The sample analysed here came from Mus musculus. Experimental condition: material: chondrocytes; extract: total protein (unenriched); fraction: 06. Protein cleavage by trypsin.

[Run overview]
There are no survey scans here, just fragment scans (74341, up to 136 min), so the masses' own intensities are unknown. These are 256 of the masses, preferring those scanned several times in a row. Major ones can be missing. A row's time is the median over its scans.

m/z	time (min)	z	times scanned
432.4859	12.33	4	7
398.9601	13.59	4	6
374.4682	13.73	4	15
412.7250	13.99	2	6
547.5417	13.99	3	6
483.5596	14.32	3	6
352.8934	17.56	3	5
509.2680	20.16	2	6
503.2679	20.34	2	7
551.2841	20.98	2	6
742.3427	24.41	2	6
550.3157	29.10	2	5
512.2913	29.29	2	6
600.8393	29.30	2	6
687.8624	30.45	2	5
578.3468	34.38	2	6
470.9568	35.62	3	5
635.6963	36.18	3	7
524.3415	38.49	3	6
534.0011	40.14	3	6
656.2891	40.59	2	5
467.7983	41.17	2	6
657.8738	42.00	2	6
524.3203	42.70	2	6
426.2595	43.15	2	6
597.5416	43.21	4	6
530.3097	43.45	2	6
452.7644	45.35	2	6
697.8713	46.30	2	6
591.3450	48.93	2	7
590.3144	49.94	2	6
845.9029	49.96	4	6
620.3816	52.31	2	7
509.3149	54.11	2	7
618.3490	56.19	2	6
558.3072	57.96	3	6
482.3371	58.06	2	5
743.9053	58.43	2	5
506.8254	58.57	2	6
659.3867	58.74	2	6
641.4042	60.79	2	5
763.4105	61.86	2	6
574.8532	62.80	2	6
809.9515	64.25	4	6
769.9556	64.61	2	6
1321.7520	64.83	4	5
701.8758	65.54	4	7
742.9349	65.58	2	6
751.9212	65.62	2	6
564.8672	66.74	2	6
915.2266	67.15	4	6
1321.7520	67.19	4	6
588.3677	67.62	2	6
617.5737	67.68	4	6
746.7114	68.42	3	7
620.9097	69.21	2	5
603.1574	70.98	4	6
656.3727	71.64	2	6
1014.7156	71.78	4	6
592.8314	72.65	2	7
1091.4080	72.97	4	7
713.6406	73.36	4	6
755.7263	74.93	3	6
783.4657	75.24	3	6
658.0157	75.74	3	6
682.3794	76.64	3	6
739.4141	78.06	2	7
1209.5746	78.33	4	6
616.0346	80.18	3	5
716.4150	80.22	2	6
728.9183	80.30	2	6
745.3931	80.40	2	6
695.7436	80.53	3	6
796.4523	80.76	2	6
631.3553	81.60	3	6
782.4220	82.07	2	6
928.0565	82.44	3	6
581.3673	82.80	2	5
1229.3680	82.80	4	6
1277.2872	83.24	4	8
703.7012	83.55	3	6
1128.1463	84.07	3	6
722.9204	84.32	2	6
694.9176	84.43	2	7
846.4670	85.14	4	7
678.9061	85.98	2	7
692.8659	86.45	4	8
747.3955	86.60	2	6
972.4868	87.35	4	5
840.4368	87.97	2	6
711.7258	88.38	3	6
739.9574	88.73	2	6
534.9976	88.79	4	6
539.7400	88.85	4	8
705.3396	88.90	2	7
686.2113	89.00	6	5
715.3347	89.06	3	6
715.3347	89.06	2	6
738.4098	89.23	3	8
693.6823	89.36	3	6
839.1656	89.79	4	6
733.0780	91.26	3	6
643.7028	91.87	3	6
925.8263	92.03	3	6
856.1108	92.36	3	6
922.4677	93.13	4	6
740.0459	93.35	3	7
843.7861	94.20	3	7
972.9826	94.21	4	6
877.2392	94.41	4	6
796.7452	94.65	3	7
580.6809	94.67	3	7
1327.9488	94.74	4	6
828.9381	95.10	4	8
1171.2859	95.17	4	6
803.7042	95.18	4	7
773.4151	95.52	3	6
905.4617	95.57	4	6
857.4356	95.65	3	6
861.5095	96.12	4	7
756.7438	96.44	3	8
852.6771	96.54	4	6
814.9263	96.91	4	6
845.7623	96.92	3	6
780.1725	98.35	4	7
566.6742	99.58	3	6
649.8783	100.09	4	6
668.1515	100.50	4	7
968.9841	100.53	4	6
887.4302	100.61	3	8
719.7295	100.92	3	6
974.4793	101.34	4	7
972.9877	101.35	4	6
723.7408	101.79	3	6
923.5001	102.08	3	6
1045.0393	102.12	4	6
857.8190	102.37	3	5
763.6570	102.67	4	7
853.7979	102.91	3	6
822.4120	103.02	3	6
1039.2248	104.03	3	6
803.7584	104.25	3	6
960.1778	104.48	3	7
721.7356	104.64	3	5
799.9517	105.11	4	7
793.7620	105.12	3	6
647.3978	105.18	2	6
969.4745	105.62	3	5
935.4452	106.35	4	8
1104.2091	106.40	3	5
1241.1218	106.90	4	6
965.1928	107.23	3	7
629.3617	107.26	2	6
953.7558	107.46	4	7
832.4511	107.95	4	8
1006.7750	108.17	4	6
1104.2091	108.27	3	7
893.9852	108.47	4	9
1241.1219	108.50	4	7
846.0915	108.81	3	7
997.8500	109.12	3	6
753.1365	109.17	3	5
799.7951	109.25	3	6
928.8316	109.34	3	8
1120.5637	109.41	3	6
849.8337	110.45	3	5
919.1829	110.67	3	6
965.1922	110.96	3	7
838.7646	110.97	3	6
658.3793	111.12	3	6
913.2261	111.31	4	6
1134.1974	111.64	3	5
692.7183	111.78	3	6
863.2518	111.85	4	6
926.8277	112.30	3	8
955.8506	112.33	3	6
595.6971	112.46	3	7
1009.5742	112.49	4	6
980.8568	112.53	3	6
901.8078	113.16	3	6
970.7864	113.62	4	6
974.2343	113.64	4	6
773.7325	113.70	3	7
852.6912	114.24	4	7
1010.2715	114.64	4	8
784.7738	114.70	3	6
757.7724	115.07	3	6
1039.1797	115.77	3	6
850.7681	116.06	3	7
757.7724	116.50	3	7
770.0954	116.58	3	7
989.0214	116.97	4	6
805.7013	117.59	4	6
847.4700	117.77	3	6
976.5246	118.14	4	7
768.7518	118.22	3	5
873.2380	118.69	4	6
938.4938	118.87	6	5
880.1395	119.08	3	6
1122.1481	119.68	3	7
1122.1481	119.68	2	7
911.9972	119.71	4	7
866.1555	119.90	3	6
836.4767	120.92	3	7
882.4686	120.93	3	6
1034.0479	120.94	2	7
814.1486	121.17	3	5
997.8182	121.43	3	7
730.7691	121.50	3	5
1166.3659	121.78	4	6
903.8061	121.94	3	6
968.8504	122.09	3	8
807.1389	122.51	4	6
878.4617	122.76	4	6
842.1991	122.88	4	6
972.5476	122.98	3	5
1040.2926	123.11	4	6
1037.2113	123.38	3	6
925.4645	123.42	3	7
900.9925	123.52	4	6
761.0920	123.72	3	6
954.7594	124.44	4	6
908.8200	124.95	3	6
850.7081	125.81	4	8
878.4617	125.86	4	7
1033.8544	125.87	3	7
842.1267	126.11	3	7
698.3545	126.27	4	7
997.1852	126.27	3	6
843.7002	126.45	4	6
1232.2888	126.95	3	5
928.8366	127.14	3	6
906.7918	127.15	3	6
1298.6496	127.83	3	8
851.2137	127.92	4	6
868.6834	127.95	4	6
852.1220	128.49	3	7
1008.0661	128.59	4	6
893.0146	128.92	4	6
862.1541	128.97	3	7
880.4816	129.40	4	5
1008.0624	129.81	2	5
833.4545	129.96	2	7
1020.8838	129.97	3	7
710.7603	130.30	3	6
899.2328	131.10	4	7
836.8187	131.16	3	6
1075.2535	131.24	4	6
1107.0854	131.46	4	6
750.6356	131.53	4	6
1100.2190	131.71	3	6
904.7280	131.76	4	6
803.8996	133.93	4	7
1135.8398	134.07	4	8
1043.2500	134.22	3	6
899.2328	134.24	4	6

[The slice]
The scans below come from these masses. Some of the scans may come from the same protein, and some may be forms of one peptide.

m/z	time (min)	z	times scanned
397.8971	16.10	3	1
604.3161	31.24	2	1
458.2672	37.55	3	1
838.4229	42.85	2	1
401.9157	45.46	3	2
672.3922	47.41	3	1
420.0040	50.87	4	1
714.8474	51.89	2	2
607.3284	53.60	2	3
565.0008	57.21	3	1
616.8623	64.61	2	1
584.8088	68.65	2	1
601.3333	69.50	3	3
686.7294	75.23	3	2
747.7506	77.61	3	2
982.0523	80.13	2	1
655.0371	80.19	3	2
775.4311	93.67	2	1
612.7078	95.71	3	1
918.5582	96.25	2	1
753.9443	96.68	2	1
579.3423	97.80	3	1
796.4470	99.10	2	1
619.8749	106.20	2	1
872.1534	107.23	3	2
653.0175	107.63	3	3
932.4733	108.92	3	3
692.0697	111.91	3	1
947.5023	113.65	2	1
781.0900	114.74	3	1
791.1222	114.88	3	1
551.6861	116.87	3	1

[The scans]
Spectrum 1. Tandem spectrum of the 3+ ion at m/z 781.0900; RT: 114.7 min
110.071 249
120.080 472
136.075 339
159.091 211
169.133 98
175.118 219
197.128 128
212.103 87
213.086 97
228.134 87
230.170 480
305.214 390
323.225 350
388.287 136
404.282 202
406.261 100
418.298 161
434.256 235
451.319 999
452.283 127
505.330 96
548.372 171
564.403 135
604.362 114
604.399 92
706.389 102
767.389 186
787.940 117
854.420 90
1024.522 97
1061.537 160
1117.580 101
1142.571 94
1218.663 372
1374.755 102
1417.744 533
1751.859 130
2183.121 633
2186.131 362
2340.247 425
Assignments: imm(F) = 120.080, whole tag = 305.214, a1 = 406.261, b1 = 434.256, y1 = 451.319, y2-NH3 = 505.330, b4 = 767.389, y12 2+ = 787.940, b5 = 854.420, b7 = 1024.522, y8 = 1218.663, y10 = 1374.755
Likeliest peptide: (tmtpro)-EFADSLGVPFLETSAK(tmtpro) + a sodium ion in place of a proton (+21.982 Da) (site open)
ID confidence: tentative, 40%
Lower-ranked matches: none of these (tentative, 60%)
From: Ras-related protein Rab-1B (Rab1b, Q9D1G1), if the peptide is right

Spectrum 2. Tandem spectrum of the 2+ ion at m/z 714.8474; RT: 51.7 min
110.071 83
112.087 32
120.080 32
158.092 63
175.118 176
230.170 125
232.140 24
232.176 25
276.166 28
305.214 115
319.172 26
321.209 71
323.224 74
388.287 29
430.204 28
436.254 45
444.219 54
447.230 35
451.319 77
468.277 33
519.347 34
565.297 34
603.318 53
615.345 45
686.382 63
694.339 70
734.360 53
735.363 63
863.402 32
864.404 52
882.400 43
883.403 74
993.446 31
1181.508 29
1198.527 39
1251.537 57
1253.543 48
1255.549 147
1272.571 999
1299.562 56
Assignments: imm(R-NH3) = 112.087, y1-NH3 = 158.092, y1 = 175.118, y2 = 232.140, whole tag = 305.214, y3 = 319.172, y4-NH3 = 430.204, b1 = 436.254, y4 = 447.230, b2 = 565.297, y6 = 603.318, b3 = 694.339, y7 = 734.360, y7 isotope = 735.363, y8 = 863.402, y8 isotope = 864.404, b5 = 882.400, b5 isotope = 883.403
Likeliest peptide: (tmtpro)-MEEMGVQSGR via the M+1 peak
ID confidence: fairly confident, 90%
From: Protein CASC3 (Casc3, Q8K3W3)

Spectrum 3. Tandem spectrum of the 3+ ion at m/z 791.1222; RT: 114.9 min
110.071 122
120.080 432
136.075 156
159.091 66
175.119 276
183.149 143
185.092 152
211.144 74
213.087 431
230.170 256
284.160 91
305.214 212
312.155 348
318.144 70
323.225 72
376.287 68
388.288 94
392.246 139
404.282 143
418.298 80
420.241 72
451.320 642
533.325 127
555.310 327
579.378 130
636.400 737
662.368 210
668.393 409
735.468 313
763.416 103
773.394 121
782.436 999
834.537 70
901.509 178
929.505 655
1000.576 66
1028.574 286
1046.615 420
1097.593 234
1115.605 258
Assignments: imm(F) = 120.080, imm(Y) = 136.075, int PL-CO = 183.149, int SP = 185.092, int PL = 211.144, int PD = 213.087, int VSP = 284.160, whole tag = 305.214, int PDV = 312.155, b1 = 392.246, y1 = 451.320, b2 = 555.310, y2 = 579.378, y3 = 636.400, b3 = 668.393, y4 = 735.468, b4 = 782.436, y5 = 834.537, a5 = 901.509, b5 = 929.505, a6 = 1000.576, b6 = 1028.574, y7 = 1046.615, b7-H2O = 1097.593, b7 = 1115.605
Likeliest peptide: (tmtpro)-SYLNFVSPLPDVVGQK(tmtpro)
ID confidence: confident, 99%
From: Zinc finger protein 281 (Znf281, Q99LI5)

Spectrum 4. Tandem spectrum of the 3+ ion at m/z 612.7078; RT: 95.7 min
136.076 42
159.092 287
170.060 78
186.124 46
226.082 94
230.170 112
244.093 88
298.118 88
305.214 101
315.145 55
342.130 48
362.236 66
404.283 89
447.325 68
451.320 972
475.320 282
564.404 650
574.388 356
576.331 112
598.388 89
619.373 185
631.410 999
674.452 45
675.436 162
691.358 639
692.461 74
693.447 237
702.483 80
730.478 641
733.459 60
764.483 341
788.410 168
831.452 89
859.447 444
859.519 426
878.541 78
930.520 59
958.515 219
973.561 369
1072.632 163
Assignments: int EN-H2O = 226.082, int EN = 244.093, whole tag = 305.214, b1 = 362.236, a2 = 447.325, y1 = 451.320, b2 = 475.320, y2 = 564.404, b3 = 574.388, b4 = 631.410, y3-H2O = 675.436, y3 = 693.447, a5 = 702.483, b5 = 730.478, y4 = 764.483, b6 = 859.519, b7 = 973.561, b8 = 1072.632
Likeliest peptide: (tmtpro)-GIVGVENVAELK(tmtpro)
ID confidence: confident, 99%
From: Glycogen phosphorylase, liver form (Pygl, Q9ET01)
Looks chimeric with: (tmtpro)-VGDDPAVWQLK(tmtpro) [z=3] - b3 = 576.331, b4 = 691.358, y3 = 692.461, b5 = 788.410, b6 = 859.447, y4 = 878.541, b7 = 958.515

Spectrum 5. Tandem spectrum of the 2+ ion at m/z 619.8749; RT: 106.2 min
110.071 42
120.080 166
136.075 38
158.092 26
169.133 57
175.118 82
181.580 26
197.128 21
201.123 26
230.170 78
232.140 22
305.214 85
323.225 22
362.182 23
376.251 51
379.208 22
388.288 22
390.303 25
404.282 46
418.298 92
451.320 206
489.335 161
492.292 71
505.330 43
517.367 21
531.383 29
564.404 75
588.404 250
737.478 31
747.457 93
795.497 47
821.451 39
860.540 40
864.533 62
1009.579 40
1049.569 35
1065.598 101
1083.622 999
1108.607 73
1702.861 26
Assignments: imm(F) = 120.080, y1-NH3 = 158.092, y1 = 175.118, y2 = 232.140, whole tag = 305.214, y3-NH3 = 362.182, y3 = 379.208, a1 = 390.303, b1 = 418.298, y4 = 492.292, b2 = 505.330, b4 = 747.457, y7 = 821.451, b5 = 860.540
Likeliest peptide: (tmtpro)-LSLELFGR
ID confidence: confident, 99%
From: E3 ubiquitin-protein ligase UBR5 (Ubr5, Q80TP3)

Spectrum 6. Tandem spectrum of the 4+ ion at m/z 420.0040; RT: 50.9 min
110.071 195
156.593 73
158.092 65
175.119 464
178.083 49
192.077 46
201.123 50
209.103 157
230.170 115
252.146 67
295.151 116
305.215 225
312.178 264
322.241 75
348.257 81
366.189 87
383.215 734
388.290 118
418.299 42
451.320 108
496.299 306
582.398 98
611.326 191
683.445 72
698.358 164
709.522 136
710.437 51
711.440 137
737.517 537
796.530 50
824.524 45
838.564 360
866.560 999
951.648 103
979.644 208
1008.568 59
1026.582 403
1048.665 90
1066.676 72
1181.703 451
Assignments: imm(H) = 110.071, y2 2+ = 156.593, y1-NH3 = 158.092, y1 = 175.119, int LS = 201.123, int AH = 209.103, y2-NH3 = 295.151, whole tag = 305.215, y2 = 312.178, y3-NH3 = 366.189, y3 = 383.215, y4 = 496.299, y5 = 611.326, y6 = 698.358, a1 = 709.522, b1 = 737.517, a2 = 838.564, b2 = 866.560, a3 = 951.648, b3 = 979.644, b4-H2O = 1048.665, b4 = 1066.676, b5 = 1181.703
Likeliest peptide: (tmtpro)-K(tmtpro)ELSDIAHR
ID confidence: confident, 99%
From: Fructose-bisphosphate aldolase A (Aldoa, P05064)

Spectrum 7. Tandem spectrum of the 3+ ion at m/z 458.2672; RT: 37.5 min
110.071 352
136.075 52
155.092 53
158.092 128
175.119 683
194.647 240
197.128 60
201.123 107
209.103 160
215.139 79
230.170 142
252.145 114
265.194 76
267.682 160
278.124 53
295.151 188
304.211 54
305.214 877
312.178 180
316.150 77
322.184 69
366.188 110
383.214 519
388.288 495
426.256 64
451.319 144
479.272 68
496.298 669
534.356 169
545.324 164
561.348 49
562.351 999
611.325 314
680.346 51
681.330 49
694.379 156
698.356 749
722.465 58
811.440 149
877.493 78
Relative to scan 6, this peptide measures about 304.21 Da lighter. The peaks in common include that scan's y1, y2, y3, y4, y5 and y6. Moved by the same mass: that scan's b2 to 562.351, b5 to 877.493.
Assignments: imm(H) = 110.071, y1-NH3 = 158.092, y1 = 175.119, int LS = 201.123, int AH = 209.103, y2-NH3 = 295.151, whole tag = 305.214, y2 = 312.178, int LSD = 316.150, y3-NH3 = 366.188, y3 = 383.214, y4-NH3 = 479.272, y4 = 496.298, a2 = 534.356, b2-NH3 = 545.324, b2 = 562.351, y5 = 611.325, y6-H2O = 680.346, y6-NH3 = 681.330, y6 = 698.356, y7 = 811.440, b5 = 877.493
Likeliest peptide: (tmtpro)-KELSDIAHR
ID confidence: fairly confident, 85%
Lower-ranked matches: K(tmtpro)ELSDIAHR (doubtful, 15%)
From: Fructose-bisphosphate aldolase A (Aldoa, P05064)

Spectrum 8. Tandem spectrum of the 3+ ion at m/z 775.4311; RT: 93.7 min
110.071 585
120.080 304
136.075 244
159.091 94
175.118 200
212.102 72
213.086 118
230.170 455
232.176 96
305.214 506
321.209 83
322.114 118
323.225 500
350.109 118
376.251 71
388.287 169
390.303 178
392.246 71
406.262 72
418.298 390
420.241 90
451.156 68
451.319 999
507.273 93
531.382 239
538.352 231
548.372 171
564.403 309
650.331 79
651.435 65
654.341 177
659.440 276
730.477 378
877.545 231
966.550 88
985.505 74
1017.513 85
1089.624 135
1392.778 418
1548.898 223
Assignments: imm(H) = 110.071, imm(F) = 120.080, int PD = 213.086, whole tag = 305.214, a1 = 390.303, b1 = 418.298, y1 = 451.319, b2 = 531.382, y2 = 538.352, y3 = 651.435, b3 = 659.440, b4 = 730.477, b5 = 877.545, y6 = 966.550, b7 = 1089.624
Likeliest peptide: (tmtpro)-ILQAFPDMHNSNISK(tmtpro) via the M+1 peak
ID confidence: confident, 99%
From: Transcription factor SOX-5 (Sox5, P35710) (or a close relative)

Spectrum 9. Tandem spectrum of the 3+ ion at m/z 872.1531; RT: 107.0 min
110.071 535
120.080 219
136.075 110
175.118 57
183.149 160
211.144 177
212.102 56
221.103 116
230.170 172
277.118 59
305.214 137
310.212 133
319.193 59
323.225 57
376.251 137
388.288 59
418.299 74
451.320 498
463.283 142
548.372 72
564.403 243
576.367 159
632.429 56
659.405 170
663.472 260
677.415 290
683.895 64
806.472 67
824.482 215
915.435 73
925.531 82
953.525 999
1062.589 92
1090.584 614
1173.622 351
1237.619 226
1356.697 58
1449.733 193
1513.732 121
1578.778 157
Assignments: imm(H) = 110.071, imm(F) = 120.080, int PI-CO = 183.149, int PI = 211.144, int FE = 277.118, whole tag = 305.214, int VPI = 310.212, b1 = 376.251, y1 = 451.320, b2 = 463.283, a3 = 548.372, y2 = 564.403, b3 = 576.367, b4-H2O = 659.405, y3 = 663.472, b4 = 677.415, b5-H2O = 806.472, b5 = 824.482, a6 = 925.531, b6 = 953.525, a7 = 1062.589, b7 = 1090.584, b8-CH4SO = 1173.622, b8 = 1237.619, b10-CH4SO = 1449.733, b10 = 1513.732, b11-CH4SO = 1578.778
Likeliest peptide: (tmtpro)-ASITFEHM(ox)FEEVPIVIK(tmtpro)
ID confidence: confident, 99%
From: Eukaryotic translation initiation factor 3 subunit H (Eif3h, Q91WK2)

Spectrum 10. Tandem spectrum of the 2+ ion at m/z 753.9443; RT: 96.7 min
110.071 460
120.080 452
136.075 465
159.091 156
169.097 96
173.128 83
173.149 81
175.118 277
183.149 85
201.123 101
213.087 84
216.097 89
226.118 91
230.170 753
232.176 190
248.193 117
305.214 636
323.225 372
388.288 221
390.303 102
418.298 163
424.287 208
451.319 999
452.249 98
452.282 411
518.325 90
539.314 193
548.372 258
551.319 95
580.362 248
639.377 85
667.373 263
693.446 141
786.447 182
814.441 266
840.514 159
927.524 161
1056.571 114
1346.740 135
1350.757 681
Assignments: imm(F) = 120.080, whole tag = 305.214, a1 = 424.287, y1 = 451.319, b1 = 452.282, b2 = 539.314, y2 = 580.362, a3 = 639.377, b3 = 667.373, y3 = 693.446, a4 = 786.447, b4 = 814.441, y4 = 840.514, b5 = 927.524, b6 = 1056.571
Likeliest peptide: (tmtpro)-FSQFLEK(tmtpro)
ID confidence: confident, 99%
From: Glycogen phosphorylase, liver form (Pygl, Q9ET01)

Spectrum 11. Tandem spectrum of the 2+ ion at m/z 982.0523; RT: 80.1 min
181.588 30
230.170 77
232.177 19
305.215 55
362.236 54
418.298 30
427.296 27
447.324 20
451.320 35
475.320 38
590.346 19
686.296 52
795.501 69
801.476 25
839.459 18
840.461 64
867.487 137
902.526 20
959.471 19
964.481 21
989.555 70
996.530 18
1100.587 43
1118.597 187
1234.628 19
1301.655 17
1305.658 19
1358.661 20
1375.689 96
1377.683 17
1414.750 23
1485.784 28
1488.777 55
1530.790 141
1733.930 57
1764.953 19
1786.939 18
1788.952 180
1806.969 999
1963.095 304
Assignments: no ion series assigned
Likeliest peptide: no reliable match

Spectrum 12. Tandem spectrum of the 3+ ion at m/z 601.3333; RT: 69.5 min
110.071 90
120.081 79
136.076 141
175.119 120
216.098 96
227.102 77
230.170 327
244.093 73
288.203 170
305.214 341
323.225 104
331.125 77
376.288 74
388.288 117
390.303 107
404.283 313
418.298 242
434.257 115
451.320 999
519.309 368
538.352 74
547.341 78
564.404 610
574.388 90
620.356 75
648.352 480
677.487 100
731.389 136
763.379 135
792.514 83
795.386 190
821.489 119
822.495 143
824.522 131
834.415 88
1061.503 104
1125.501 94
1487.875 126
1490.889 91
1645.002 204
Assignments: int SQ = 216.098, int QD = 244.093, whole tag = 305.214, int SQD = 331.125, a1 = 376.288, b1 = 404.283, y1 = 451.320, b2 = 519.309, y2 = 564.404, a3 = 620.356, b3 = 648.352, y3 = 677.487, b4-CH4SO = 731.389, y4 = 792.514, b4 = 795.386, b7-CH4SO = 1061.503, b7 = 1125.501
Likeliest peptide: (tmtpro)-VDEM(ox)SQDIIK(tmtpro)
ID confidence: confident, 99%
From: Eukaryotic translation initiation factor 3 subunit H (Eif3h, Q91WK2)

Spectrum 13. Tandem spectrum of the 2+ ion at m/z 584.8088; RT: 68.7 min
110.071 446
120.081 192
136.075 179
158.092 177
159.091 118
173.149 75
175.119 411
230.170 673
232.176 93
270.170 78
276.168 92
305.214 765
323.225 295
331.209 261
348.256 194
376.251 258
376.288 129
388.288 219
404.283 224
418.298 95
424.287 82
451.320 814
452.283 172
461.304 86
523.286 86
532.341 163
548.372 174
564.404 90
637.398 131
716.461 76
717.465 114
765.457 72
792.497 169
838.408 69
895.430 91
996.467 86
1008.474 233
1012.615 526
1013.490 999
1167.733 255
Assignments: y1-NH3 = 158.092, imm(W) = 159.091, y1 = 175.119, whole tag = 305.214, y3 = 331.209, b2 = 523.286, b4 = 838.408, b5 = 895.430
Likeliest peptide: (tmtpro)-MSWEGVR
ID confidence: fairly confident, 90%
From: Histidine--tRNA ligase, mitochondrial (Hars2, Q99KK9)

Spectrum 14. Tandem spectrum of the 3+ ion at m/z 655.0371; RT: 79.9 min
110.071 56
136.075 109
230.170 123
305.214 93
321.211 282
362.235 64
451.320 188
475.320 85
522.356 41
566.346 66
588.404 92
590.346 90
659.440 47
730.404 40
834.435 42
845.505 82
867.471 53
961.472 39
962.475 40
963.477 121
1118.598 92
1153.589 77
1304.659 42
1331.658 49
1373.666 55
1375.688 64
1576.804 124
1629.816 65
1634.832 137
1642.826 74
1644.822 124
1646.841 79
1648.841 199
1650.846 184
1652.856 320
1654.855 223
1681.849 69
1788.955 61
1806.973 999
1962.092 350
Assignments: whole tag = 305.214, b1 = 362.235, y1 = 451.320, b2 = 475.320, y2 = 522.356, b3 = 588.404, b4 = 659.440, b6 = 845.505, y8 = 1118.598, y10 = 1304.659, y11 = 1375.688
Likeliest peptide: (tmtpro)-GILAADESTGSIAK(tmtpro) and a sodium ion in place of a proton (+21.982 Da), position not fixed by the fragments
ID confidence: fairly confident, 90%
From: Fructose-bisphosphate aldolase A (Aldoa, P05064)

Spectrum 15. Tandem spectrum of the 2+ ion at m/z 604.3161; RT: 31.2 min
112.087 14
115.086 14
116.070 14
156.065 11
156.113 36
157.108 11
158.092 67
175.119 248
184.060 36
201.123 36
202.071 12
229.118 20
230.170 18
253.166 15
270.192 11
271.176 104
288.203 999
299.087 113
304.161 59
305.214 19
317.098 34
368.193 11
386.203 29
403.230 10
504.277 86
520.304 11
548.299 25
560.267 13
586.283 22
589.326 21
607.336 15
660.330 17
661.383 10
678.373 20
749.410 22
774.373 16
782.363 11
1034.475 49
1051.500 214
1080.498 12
Assignments: imm(R-NH3) = 112.087, y1-H2O = 157.108, y1-NH3 = 158.092, y1 = 175.119, y2 = 304.161, whole tag = 305.214, a2 = 520.304, b2 = 548.299, y5 = 660.330, b3 = 661.383, y6 = 774.373
Likeliest peptide: (tmtpro)-ENLNEER
ID confidence: fairly confident, 95%
From: UPF3 regulator of nonsense transcripts homolog B (yeast) (Upf3b, Q3ULL6)

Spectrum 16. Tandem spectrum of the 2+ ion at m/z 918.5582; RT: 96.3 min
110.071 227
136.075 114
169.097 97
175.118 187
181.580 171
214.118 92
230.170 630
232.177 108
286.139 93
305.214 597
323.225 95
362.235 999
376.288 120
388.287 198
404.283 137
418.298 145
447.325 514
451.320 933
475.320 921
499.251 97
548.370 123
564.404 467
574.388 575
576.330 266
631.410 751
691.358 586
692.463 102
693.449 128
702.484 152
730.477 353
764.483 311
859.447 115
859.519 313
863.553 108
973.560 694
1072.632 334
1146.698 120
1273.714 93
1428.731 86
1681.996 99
The same neutral mass as scan 4, in a different charge state. Recurring here: scan 4's b5, b6, b7, b8, y1, y2, y3 and y4.
Assignments: int NV = 214.118, int GVE = 286.139, whole tag = 305.214, b1 = 362.235, a2 = 447.325, y1 = 451.320, b2 = 475.320, y2 = 564.404, b3 = 574.388, b4 = 631.410, y3 = 693.449, a5 = 702.484, b5 = 730.477, y4 = 764.483, b6 = 859.519, y5 = 863.553, b7 = 973.560, b8 = 1072.632
Likeliest peptide: (tmtpro)-GIVGVENVAELK(tmtpro)
ID confidence: confident, 99%
From: Glycogen phosphorylase, liver form (Pygl, Q9ET01)
Looks chimeric with: (tmtpro)-VGDDPAVWQLK(tmtpro) [z=2] - b3 = 576.330, b4 = 691.358, y3 = 692.463, b6 = 859.447

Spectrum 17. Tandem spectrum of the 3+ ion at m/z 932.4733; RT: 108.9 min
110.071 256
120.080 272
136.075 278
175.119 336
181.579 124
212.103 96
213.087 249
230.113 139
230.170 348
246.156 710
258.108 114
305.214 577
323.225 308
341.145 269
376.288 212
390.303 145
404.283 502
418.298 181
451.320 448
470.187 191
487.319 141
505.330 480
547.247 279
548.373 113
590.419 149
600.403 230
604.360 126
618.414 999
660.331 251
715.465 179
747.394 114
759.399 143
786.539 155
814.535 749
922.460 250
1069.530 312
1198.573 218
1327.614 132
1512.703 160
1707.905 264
Assignments: imm(F) = 120.080, imm(Y) = 136.075, y1 = 175.119, int PD = 213.087, int QE-CO = 230.113, y2 = 246.156, int QE = 258.108, whole tag = 305.214, int PDQ = 341.145, a1 = 376.288, b1 = 404.283, int PDQE = 470.187, b2-H2O = 487.319, b2 = 505.330, y5 = 547.247, a3 = 590.419, b3-H2O = 600.403, b3 = 618.414, y6 = 660.331, b4 = 715.465, y7 = 759.399, a5 = 786.539, b5 = 814.535, y8 = 922.460, y9 = 1069.530, y10 = 1198.573, y11 = 1327.614, y13 = 1512.703
Likeliest peptide: (tmtpro)-VTLPVPDQEGQEEFYVLGEDAR
ID confidence: confident, 99%
From: UBX domain-containing protein 6 (Ubxn6, Q99PL6)

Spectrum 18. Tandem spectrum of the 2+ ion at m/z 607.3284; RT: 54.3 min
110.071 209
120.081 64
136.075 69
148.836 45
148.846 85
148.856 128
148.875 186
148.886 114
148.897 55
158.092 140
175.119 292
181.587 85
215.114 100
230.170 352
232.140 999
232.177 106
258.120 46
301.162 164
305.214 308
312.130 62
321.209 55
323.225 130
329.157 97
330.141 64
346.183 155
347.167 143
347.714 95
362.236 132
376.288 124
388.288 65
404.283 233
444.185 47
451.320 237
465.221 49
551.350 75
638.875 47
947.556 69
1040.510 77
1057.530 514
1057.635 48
Assignments: imm(F) = 120.081, y1-NH3 = 158.092, y1 = 175.119, y2-NH3 = 215.114, y2 = 232.140, whole tag = 305.214, y3-H2O = 329.157, y3-NH3 = 330.141, y3 = 347.167, a1 = 376.288, b1 = 404.283, y4-NH3 = 444.185, b2 = 551.350
Likeliest peptide: (tmtpro)-VFTTNN(deam)GR
ID confidence: fairly confident, 95%
From: Histone deacetylase complex subunit SAP18 (Sap18, O55128)

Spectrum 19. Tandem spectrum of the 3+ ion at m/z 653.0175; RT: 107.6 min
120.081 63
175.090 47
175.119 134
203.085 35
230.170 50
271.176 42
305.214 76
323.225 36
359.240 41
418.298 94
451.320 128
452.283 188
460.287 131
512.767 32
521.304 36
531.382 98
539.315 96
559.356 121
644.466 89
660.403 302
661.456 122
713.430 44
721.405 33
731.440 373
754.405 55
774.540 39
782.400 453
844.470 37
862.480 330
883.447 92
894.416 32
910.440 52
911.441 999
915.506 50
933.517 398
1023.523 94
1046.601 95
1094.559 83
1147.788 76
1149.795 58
Assignments: imm(F) = 120.081, int AM-CO = 175.090, y1 = 175.119, int AM = 203.085, y2-NH3 = 271.176, whole tag = 305.214, y3 = 359.240, b1 = 452.283, y4 = 460.287, b2-H2O = 521.304, b2 = 539.315, y5 = 559.356, y6 = 660.403, y7-H2O = 713.430, y7 = 731.440, a4 = 754.405, b4 = 782.400, y8-H2O = 844.470, y8 = 862.480, a5 = 883.447, b5-NH3 = 894.416, b5 = 911.441, y9-H2O = 915.506, y9 = 933.517, y10 = 1046.601
Likeliest peptide: (tmtpro)-FSNEEIAMATVTALR
ID confidence: confident, 99%
From: Fructose-bisphosphate aldolase A (Aldoa, P05064)

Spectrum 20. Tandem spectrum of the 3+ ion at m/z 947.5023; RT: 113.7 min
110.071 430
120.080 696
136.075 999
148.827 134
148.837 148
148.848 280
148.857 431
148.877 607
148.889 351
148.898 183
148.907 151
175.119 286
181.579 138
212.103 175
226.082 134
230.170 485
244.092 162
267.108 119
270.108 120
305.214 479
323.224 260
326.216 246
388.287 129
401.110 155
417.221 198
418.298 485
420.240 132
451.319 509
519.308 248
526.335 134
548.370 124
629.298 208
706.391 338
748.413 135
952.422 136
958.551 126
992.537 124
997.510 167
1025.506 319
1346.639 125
Assignments: no ion series assigned
Likeliest peptide: unassigned

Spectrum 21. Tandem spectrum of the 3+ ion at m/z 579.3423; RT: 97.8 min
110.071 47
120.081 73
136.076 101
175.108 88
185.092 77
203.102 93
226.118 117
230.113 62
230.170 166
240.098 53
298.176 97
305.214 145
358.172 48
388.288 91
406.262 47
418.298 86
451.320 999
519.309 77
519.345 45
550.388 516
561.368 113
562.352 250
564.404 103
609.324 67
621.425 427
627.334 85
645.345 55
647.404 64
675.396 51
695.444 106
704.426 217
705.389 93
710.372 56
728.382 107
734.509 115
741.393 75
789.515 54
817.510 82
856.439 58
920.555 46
Assignments: a2 = 175.108, b2-H2O = 185.092, b2 = 203.102, int TQ = 230.113, b3-H2O = 298.176, whole tag = 305.214, int TQQ = 358.172, y1 = 451.320, y2 = 550.388, y3 = 621.425, b6-H2O = 627.334, b6 = 645.345, b7-H2O = 728.382, y4 = 734.509, b8-H2O = 856.439
Likeliest peptide: TTLESLTQQLAVK(tmtpro)
ID confidence: confident, 99%
From: Transcription factor SOX-5 (Sox5, P35710)

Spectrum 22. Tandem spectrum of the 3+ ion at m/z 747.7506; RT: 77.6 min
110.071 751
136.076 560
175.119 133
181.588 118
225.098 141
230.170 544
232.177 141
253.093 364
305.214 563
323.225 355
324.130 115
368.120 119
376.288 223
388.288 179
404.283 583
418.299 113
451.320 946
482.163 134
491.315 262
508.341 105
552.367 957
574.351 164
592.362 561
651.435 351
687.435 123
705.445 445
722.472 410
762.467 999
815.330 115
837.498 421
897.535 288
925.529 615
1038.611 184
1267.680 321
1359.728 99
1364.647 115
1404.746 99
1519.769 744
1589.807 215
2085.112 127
Assignments: imm(H) = 110.071, imm(Y) = 136.076, int DH-CO = 225.098, int DH = 253.093, whole tag = 305.214, int HDA = 324.130, int DHD = 368.120, a1 = 376.288, b1 = 404.283, y1 = 451.320, int NDHD = 482.163, b2 = 491.315, y2 = 552.367, b3-H2O = 574.351, b3 = 592.362, y3 = 651.435, b4-H2O = 687.435, b4 = 705.445, y4 = 722.472, b5 = 762.467, y5 = 837.498, a6 = 897.535, b6 = 925.529, b7 = 1038.611, b9 = 1267.680, b10 = 1404.746, b11 = 1519.769
Likeliest peptide: (tmtpro)-VSTIGYLNDHDAVTK(tmtpro)
ID confidence: confident, 99%
From: Transcription factor SOX-5 (Sox5, P35710)

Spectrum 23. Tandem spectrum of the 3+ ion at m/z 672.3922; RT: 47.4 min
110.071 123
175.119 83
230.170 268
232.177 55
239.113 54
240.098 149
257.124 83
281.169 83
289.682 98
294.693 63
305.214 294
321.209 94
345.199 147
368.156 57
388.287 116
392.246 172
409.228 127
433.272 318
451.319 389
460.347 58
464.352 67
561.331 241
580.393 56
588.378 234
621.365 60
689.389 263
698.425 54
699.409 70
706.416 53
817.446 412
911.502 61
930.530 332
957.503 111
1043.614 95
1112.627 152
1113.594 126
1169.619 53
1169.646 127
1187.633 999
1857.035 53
Assignments: imm(H) = 110.071, y2 2+ = 294.693, whole tag = 305.214, b1 = 433.272, y1 = 451.319, b2 = 561.331, y2 = 588.378, b3 = 689.389, y3-H2O = 698.425, y3-NH3 = 699.409, b4 = 817.446, b5 = 930.530, b6 = 1043.614
Likeliest peptide: (tmtpro)-QQQQLLQQQHK(tmtpro)
ID confidence: fairly confident, 90%
Lower-ranked matches: (tmtpro)-QQQQLIQQQHK(tmtpro) (doubtful, 5%)
From: Transcription factor SOX-5 (Sox5, P35710) (or a close relative)

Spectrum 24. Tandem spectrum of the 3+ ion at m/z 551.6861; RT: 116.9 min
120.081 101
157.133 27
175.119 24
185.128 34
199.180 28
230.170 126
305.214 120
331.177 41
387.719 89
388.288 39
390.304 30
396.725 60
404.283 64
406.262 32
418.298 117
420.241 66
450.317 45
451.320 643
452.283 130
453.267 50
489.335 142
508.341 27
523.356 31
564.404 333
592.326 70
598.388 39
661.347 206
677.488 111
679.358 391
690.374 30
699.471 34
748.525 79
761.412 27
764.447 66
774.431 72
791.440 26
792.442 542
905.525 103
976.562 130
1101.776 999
Assignments: int LA-CO = 157.133, int LA = 185.128, whole tag = 305.214, b1 = 406.262, y1 = 451.320, y2 = 564.404, b3 = 592.326, b4-H2O = 661.347, y3 = 677.488, b4 = 679.358, y4 = 748.525, a5 = 764.447, b5-H2O = 774.431, b5 = 792.442, b6 = 905.525, b7 = 976.562
Likeliest peptide: (tmtpro)-TGESILALLK(tmtpro)
ID confidence: confident, 99%
From: Dol-P-Man:Man(5)GlcNAc(2)-PP-Dol alpha-1,3-mannosyltransferase (Alg3, Q8K2A8)

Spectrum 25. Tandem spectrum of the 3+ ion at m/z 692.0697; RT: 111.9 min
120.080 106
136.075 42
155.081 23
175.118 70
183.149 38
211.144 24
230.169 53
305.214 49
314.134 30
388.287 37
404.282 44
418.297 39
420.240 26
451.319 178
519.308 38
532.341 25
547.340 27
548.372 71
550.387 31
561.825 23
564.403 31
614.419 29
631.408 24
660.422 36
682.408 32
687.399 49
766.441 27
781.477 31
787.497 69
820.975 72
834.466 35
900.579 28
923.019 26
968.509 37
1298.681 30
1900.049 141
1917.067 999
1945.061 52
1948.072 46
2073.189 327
Assignments: no ion series assigned
Likeliest peptide: no peptide assigned

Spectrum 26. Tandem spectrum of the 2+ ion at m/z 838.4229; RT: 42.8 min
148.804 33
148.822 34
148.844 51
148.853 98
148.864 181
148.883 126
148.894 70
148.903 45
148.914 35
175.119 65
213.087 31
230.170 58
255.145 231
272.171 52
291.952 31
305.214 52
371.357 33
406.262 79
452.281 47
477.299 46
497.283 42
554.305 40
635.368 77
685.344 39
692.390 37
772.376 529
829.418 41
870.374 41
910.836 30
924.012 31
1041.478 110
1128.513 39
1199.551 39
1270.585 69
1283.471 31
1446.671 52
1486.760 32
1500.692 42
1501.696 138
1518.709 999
Assignments: y1 = 175.119, int PD = 213.087, y2-NH3 = 255.145, y2 = 272.171, whole tag = 305.214, b1 = 406.262, b2 = 477.299, y5 = 497.283, y6 = 554.305, b4 = 635.368, y7 = 685.344, b5 = 692.390, y8 = 772.376, parent-H2O 2+ = 829.418, y9-NH3 = 870.374, y11 = 1041.478, y12 = 1128.513, y13 = 1199.551, y14 = 1270.585
Likeliest peptide: (tmtpro)-TAASGPDSMGGPAPR
ID confidence: confident, 99%
From: Protein YIF1A (Yif1a, Q91XB7)

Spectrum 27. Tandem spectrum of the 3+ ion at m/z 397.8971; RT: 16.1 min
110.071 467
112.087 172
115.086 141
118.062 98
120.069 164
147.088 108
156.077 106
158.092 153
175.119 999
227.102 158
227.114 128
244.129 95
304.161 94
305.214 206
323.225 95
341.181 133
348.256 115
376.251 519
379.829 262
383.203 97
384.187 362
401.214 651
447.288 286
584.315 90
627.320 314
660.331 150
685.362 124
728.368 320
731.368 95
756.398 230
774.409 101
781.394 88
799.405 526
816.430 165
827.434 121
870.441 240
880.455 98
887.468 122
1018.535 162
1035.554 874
Assignments: imm(R-NH3) = 112.087, y1-NH3 = 158.092, y1 = 175.119, int PE = 227.102, y2 = 304.161, whole tag = 305.214, a1 = 348.256, b1 = 376.251, y3-H2O = 383.203, y3-NH3 = 384.187, y3 = 401.214, b2 = 447.288, y5-NH3 = 627.320, y6-NH3 = 728.368, y7-NH3 = 799.405, y7 = 816.430
Likeliest peptide: (tmtpro)-AATSRPER
ID confidence: confident, 99%
From: Bone morphogenetic protein 1 (Bmp1, P98063)

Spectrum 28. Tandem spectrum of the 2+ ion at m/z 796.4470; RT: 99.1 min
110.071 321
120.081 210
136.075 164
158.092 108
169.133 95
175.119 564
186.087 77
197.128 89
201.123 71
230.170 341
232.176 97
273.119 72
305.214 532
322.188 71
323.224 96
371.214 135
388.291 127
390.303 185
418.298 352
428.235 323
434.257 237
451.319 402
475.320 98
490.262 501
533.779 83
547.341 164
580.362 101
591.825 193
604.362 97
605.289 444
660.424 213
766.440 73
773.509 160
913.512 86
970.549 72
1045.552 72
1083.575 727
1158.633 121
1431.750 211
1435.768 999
Assignments: y1-NH3 = 158.092, y1 = 175.119, y2-NH3 = 273.119, whole tag = 305.214, b1 = 434.257, y4 = 490.262, b2 = 547.341, y5 = 605.289, b3 = 660.424, b4 = 773.509, y9 = 1045.552, y10 = 1158.633
Likeliest peptide: (tmtpro)-EIILVDDLSDR
ID confidence: confident, 99%
From: Polypeptide N-acetylgalactosaminyltransferase 4 (Galnt4, O08832)

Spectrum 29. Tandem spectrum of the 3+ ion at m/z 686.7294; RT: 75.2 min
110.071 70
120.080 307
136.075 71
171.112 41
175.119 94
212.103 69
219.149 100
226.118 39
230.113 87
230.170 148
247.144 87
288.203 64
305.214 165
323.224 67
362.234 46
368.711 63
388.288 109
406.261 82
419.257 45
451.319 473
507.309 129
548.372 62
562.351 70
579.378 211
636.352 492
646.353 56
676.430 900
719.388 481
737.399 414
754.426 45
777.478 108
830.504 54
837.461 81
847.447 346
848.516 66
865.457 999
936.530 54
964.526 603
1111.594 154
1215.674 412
Assignments: imm(F) = 120.080, int VA = 171.112, int TQ-H2O = 212.103, int VF-CO = 219.149, int PQ = 226.118, int TQ = 230.113, int VF = 247.144, whole tag = 305.214, b1 = 406.261, y1 = 451.319, b2 = 507.309, y2-NH3 = 562.351, y2 = 579.378, b3 = 636.352, y3 = 676.430, b4-H2O = 719.388, b4 = 737.399, y4 = 777.478, y5-H2O = 830.504, a5 = 837.461, b5-H2O = 847.447, y5 = 848.516, b5 = 865.457, a6 = 936.530, b6 = 964.526, b7 = 1111.594
Likeliest peptide: (tmtpro)-TTETQVFVATPQK(tmtpro)
ID confidence: confident, 99%
From: Histidine--tRNA ligase, mitochondrial (Hars2, Q99KK9)

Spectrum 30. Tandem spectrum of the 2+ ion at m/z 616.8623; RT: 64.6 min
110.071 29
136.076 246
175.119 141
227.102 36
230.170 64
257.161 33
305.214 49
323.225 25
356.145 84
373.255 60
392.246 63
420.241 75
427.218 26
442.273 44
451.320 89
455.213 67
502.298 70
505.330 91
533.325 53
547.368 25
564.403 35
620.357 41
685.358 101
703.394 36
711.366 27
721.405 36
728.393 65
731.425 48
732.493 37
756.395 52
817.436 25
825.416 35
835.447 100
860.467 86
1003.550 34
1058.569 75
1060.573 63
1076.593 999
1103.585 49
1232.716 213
Assignments: y1 = 175.119, y2-NH3 = 257.161, whole tag = 305.214, y3 = 373.255, b1 = 392.246, y4 = 502.298, b2 = 505.330, y6-NH3 = 711.366, y6 = 728.393, b4 = 731.425, b5 = 860.467, parent = 1232.716
Likeliest peptide: (tmtpro)-SLPEEVVR
ID confidence: confident, 99%
From: E3 ubiquitin-protein ligase BRE1B (Rnf40, Q3U319)

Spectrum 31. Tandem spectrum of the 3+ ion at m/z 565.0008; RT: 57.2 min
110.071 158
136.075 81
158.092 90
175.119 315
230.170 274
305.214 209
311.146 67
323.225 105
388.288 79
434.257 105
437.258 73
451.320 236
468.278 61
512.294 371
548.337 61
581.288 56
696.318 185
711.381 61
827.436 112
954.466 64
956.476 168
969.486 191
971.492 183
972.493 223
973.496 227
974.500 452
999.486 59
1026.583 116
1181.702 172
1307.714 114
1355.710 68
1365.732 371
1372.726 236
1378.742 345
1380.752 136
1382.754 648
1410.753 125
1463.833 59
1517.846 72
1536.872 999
Relative to scan 6, the neutral mass is about 15.99 Da heavier. Recurring here: scan 6's b5 and y1. Moved by the same mass: scan 6's y4 to 512.294.
Assignments: imm(H) = 110.071, y1-NH3 = 158.092, y1 = 175.119, whole tag = 305.214, y2-NH3 = 311.146, y4 = 512.294, y7 = 827.436, y8 = 956.476, b5 = 1181.702
Likeliest peptide: (tmtpro)-K(tmtpro)ELSDIAH(ox)R
ID confidence: leaning, 75%
Lower-ranked matches: none of these (doubtful, 25%)
From: Fructose-bisphosphate aldolase A (Aldoa, P05064), if the peptide is right

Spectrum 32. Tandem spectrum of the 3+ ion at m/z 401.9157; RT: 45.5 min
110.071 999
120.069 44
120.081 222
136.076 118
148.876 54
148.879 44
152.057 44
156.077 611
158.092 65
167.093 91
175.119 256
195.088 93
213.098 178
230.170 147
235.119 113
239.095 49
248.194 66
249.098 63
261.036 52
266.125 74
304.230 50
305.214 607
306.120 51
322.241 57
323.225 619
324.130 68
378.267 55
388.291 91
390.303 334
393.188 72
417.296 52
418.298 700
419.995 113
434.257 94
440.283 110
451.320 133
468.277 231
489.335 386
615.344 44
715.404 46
Assignments: no ion series assigned
Likeliest peptide: no confident match

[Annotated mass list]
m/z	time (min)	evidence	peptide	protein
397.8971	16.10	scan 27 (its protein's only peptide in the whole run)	(tmtpro)-AATSRPER	Bmp1 (rests on one peptide)
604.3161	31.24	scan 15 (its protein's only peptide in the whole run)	(tmtpro)-ENLNEER	Upf3b (rests on one peptide)
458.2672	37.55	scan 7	(tmtpro)-KELSDIAHR (site uncertain)	Aldoa
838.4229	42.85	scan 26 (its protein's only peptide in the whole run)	(tmtpro)-TAASGPDSMGGPAPR	Yif1a (rests on one peptide)
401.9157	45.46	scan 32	not assigned	-
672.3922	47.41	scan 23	(tmtpro)-QQQQLLQQQHK(tmtpro)	Sox5 (or a close relative)
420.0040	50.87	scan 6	(tmtpro)-K(tmtpro)ELSDIAHR	Aldoa
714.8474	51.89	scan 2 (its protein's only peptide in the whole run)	(tmtpro)-MEEMGVQSGR via the M+1 peak	Casc3 (rests on one peptide)
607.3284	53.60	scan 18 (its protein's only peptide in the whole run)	(tmtpro)-VFTTNN(deam)GR	Sap18 (rests on one peptide)
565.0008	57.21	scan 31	(tmtpro)-K(tmtpro)ELSDIAH(ox)R (uncertain)	Aldoa, if the peptide is right
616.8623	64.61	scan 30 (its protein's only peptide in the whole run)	(tmtpro)-SLPEEVVR	Rnf40 (rests on one peptide)
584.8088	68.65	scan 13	(tmtpro)-MSWEGVR	Hars2
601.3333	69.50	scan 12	(tmtpro)-VDEM(ox)SQDIIK(tmtpro)	Eif3h
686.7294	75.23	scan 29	(tmtpro)-TTETQVFVATPQK(tmtpro)	Hars2
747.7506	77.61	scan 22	(tmtpro)-VSTIGYLNDHDAVTK(tmtpro)	Sox5
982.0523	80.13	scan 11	not assigned	-
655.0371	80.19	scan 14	(tmtpro)-GILAADESTGSIAK(tmtpro) with a sodium ion in place of a proton (+21.982 Da) (unlocalised)	Aldoa
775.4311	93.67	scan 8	(tmtpro)-ILQAFPDMHNSNISK(tmtpro) via the M+1 peak	Sox5 (or a close relative)
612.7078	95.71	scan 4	(tmtpro)-GIVGVENVAELK(tmtpro)	Pygl
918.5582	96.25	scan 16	(tmtpro)-GIVGVENVAELK(tmtpro)	Pygl
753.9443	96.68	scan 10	(tmtpro)-FSQFLEK(tmtpro)	Pygl
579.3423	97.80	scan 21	TTLESLTQQLAVK(tmtpro)	Sox5
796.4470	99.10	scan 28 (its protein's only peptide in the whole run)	(tmtpro)-EIILVDDLSDR	Galnt4 (rests on one peptide)
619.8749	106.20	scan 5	(tmtpro)-LSLELFGR	Ubr5
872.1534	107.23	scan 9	(tmtpro)-ASITFEHM(ox)FEEVPIVIK(tmtpro)	Eif3h
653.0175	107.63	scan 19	(tmtpro)-FSNEEIAMATVTALR	Aldoa
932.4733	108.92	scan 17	(tmtpro)-VTLPVPDQEGQEEFYVLGEDAR	Ubxn6
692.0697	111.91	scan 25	not assigned	-
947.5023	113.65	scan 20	not assigned	-
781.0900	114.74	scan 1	(tmtpro)-EFADSLGVPFLETSAK(tmtpro) plus a sodium ion in place of a proton (+21.982 Da), site not determined (only a guess)	Rab1b, if the peptide is right
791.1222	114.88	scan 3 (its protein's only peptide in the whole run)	(tmtpro)-SYLNFVSPLPDVVGQK(tmtpro)	Znf281 (rests on one peptide)
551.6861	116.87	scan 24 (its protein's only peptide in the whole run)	(tmtpro)-TGESILALLK(tmtpro)	Alg3 (rests on one peptide)

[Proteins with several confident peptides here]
- Scans 4, 10 and 16: 2 peptides of Glycogen phosphorylase, liver form (Pygl, Q9ET01). These scans cover residues 18-29 and 546-552 of its 850 residues.
- Scans 6, 7, 14 and 19: 3 peptides of Fructose-bisphosphate aldolase A (Aldoa, P05064). These scans cover residues 14-22, 29-42 and 244-258 of its 364 residues. Scan 31 may belong here too.
- Scans 8, 21, 22 and 23: 4 peptides of Transcription factor SOX-5 (Sox5, P35710). These scans cover residues 251-261, 444-458, 499-511 and 574-588 of its 763 residues. 2 of the peptides could also come from a close relative.
- Scans 9 and 12: 2 peptides of Eukaryotic translation initiation factor 3 subunit H (Eif3h, Q91WK2). These scans cover residues 190-206 and 250-259 of its 352 residues.
- Scans 13 and 29: 2 peptides of Histidine--tRNA ligase, mitochondrial (Hars2, Q99KK9). These scans cover residues 244-250 and 406-418 of its 505 residues.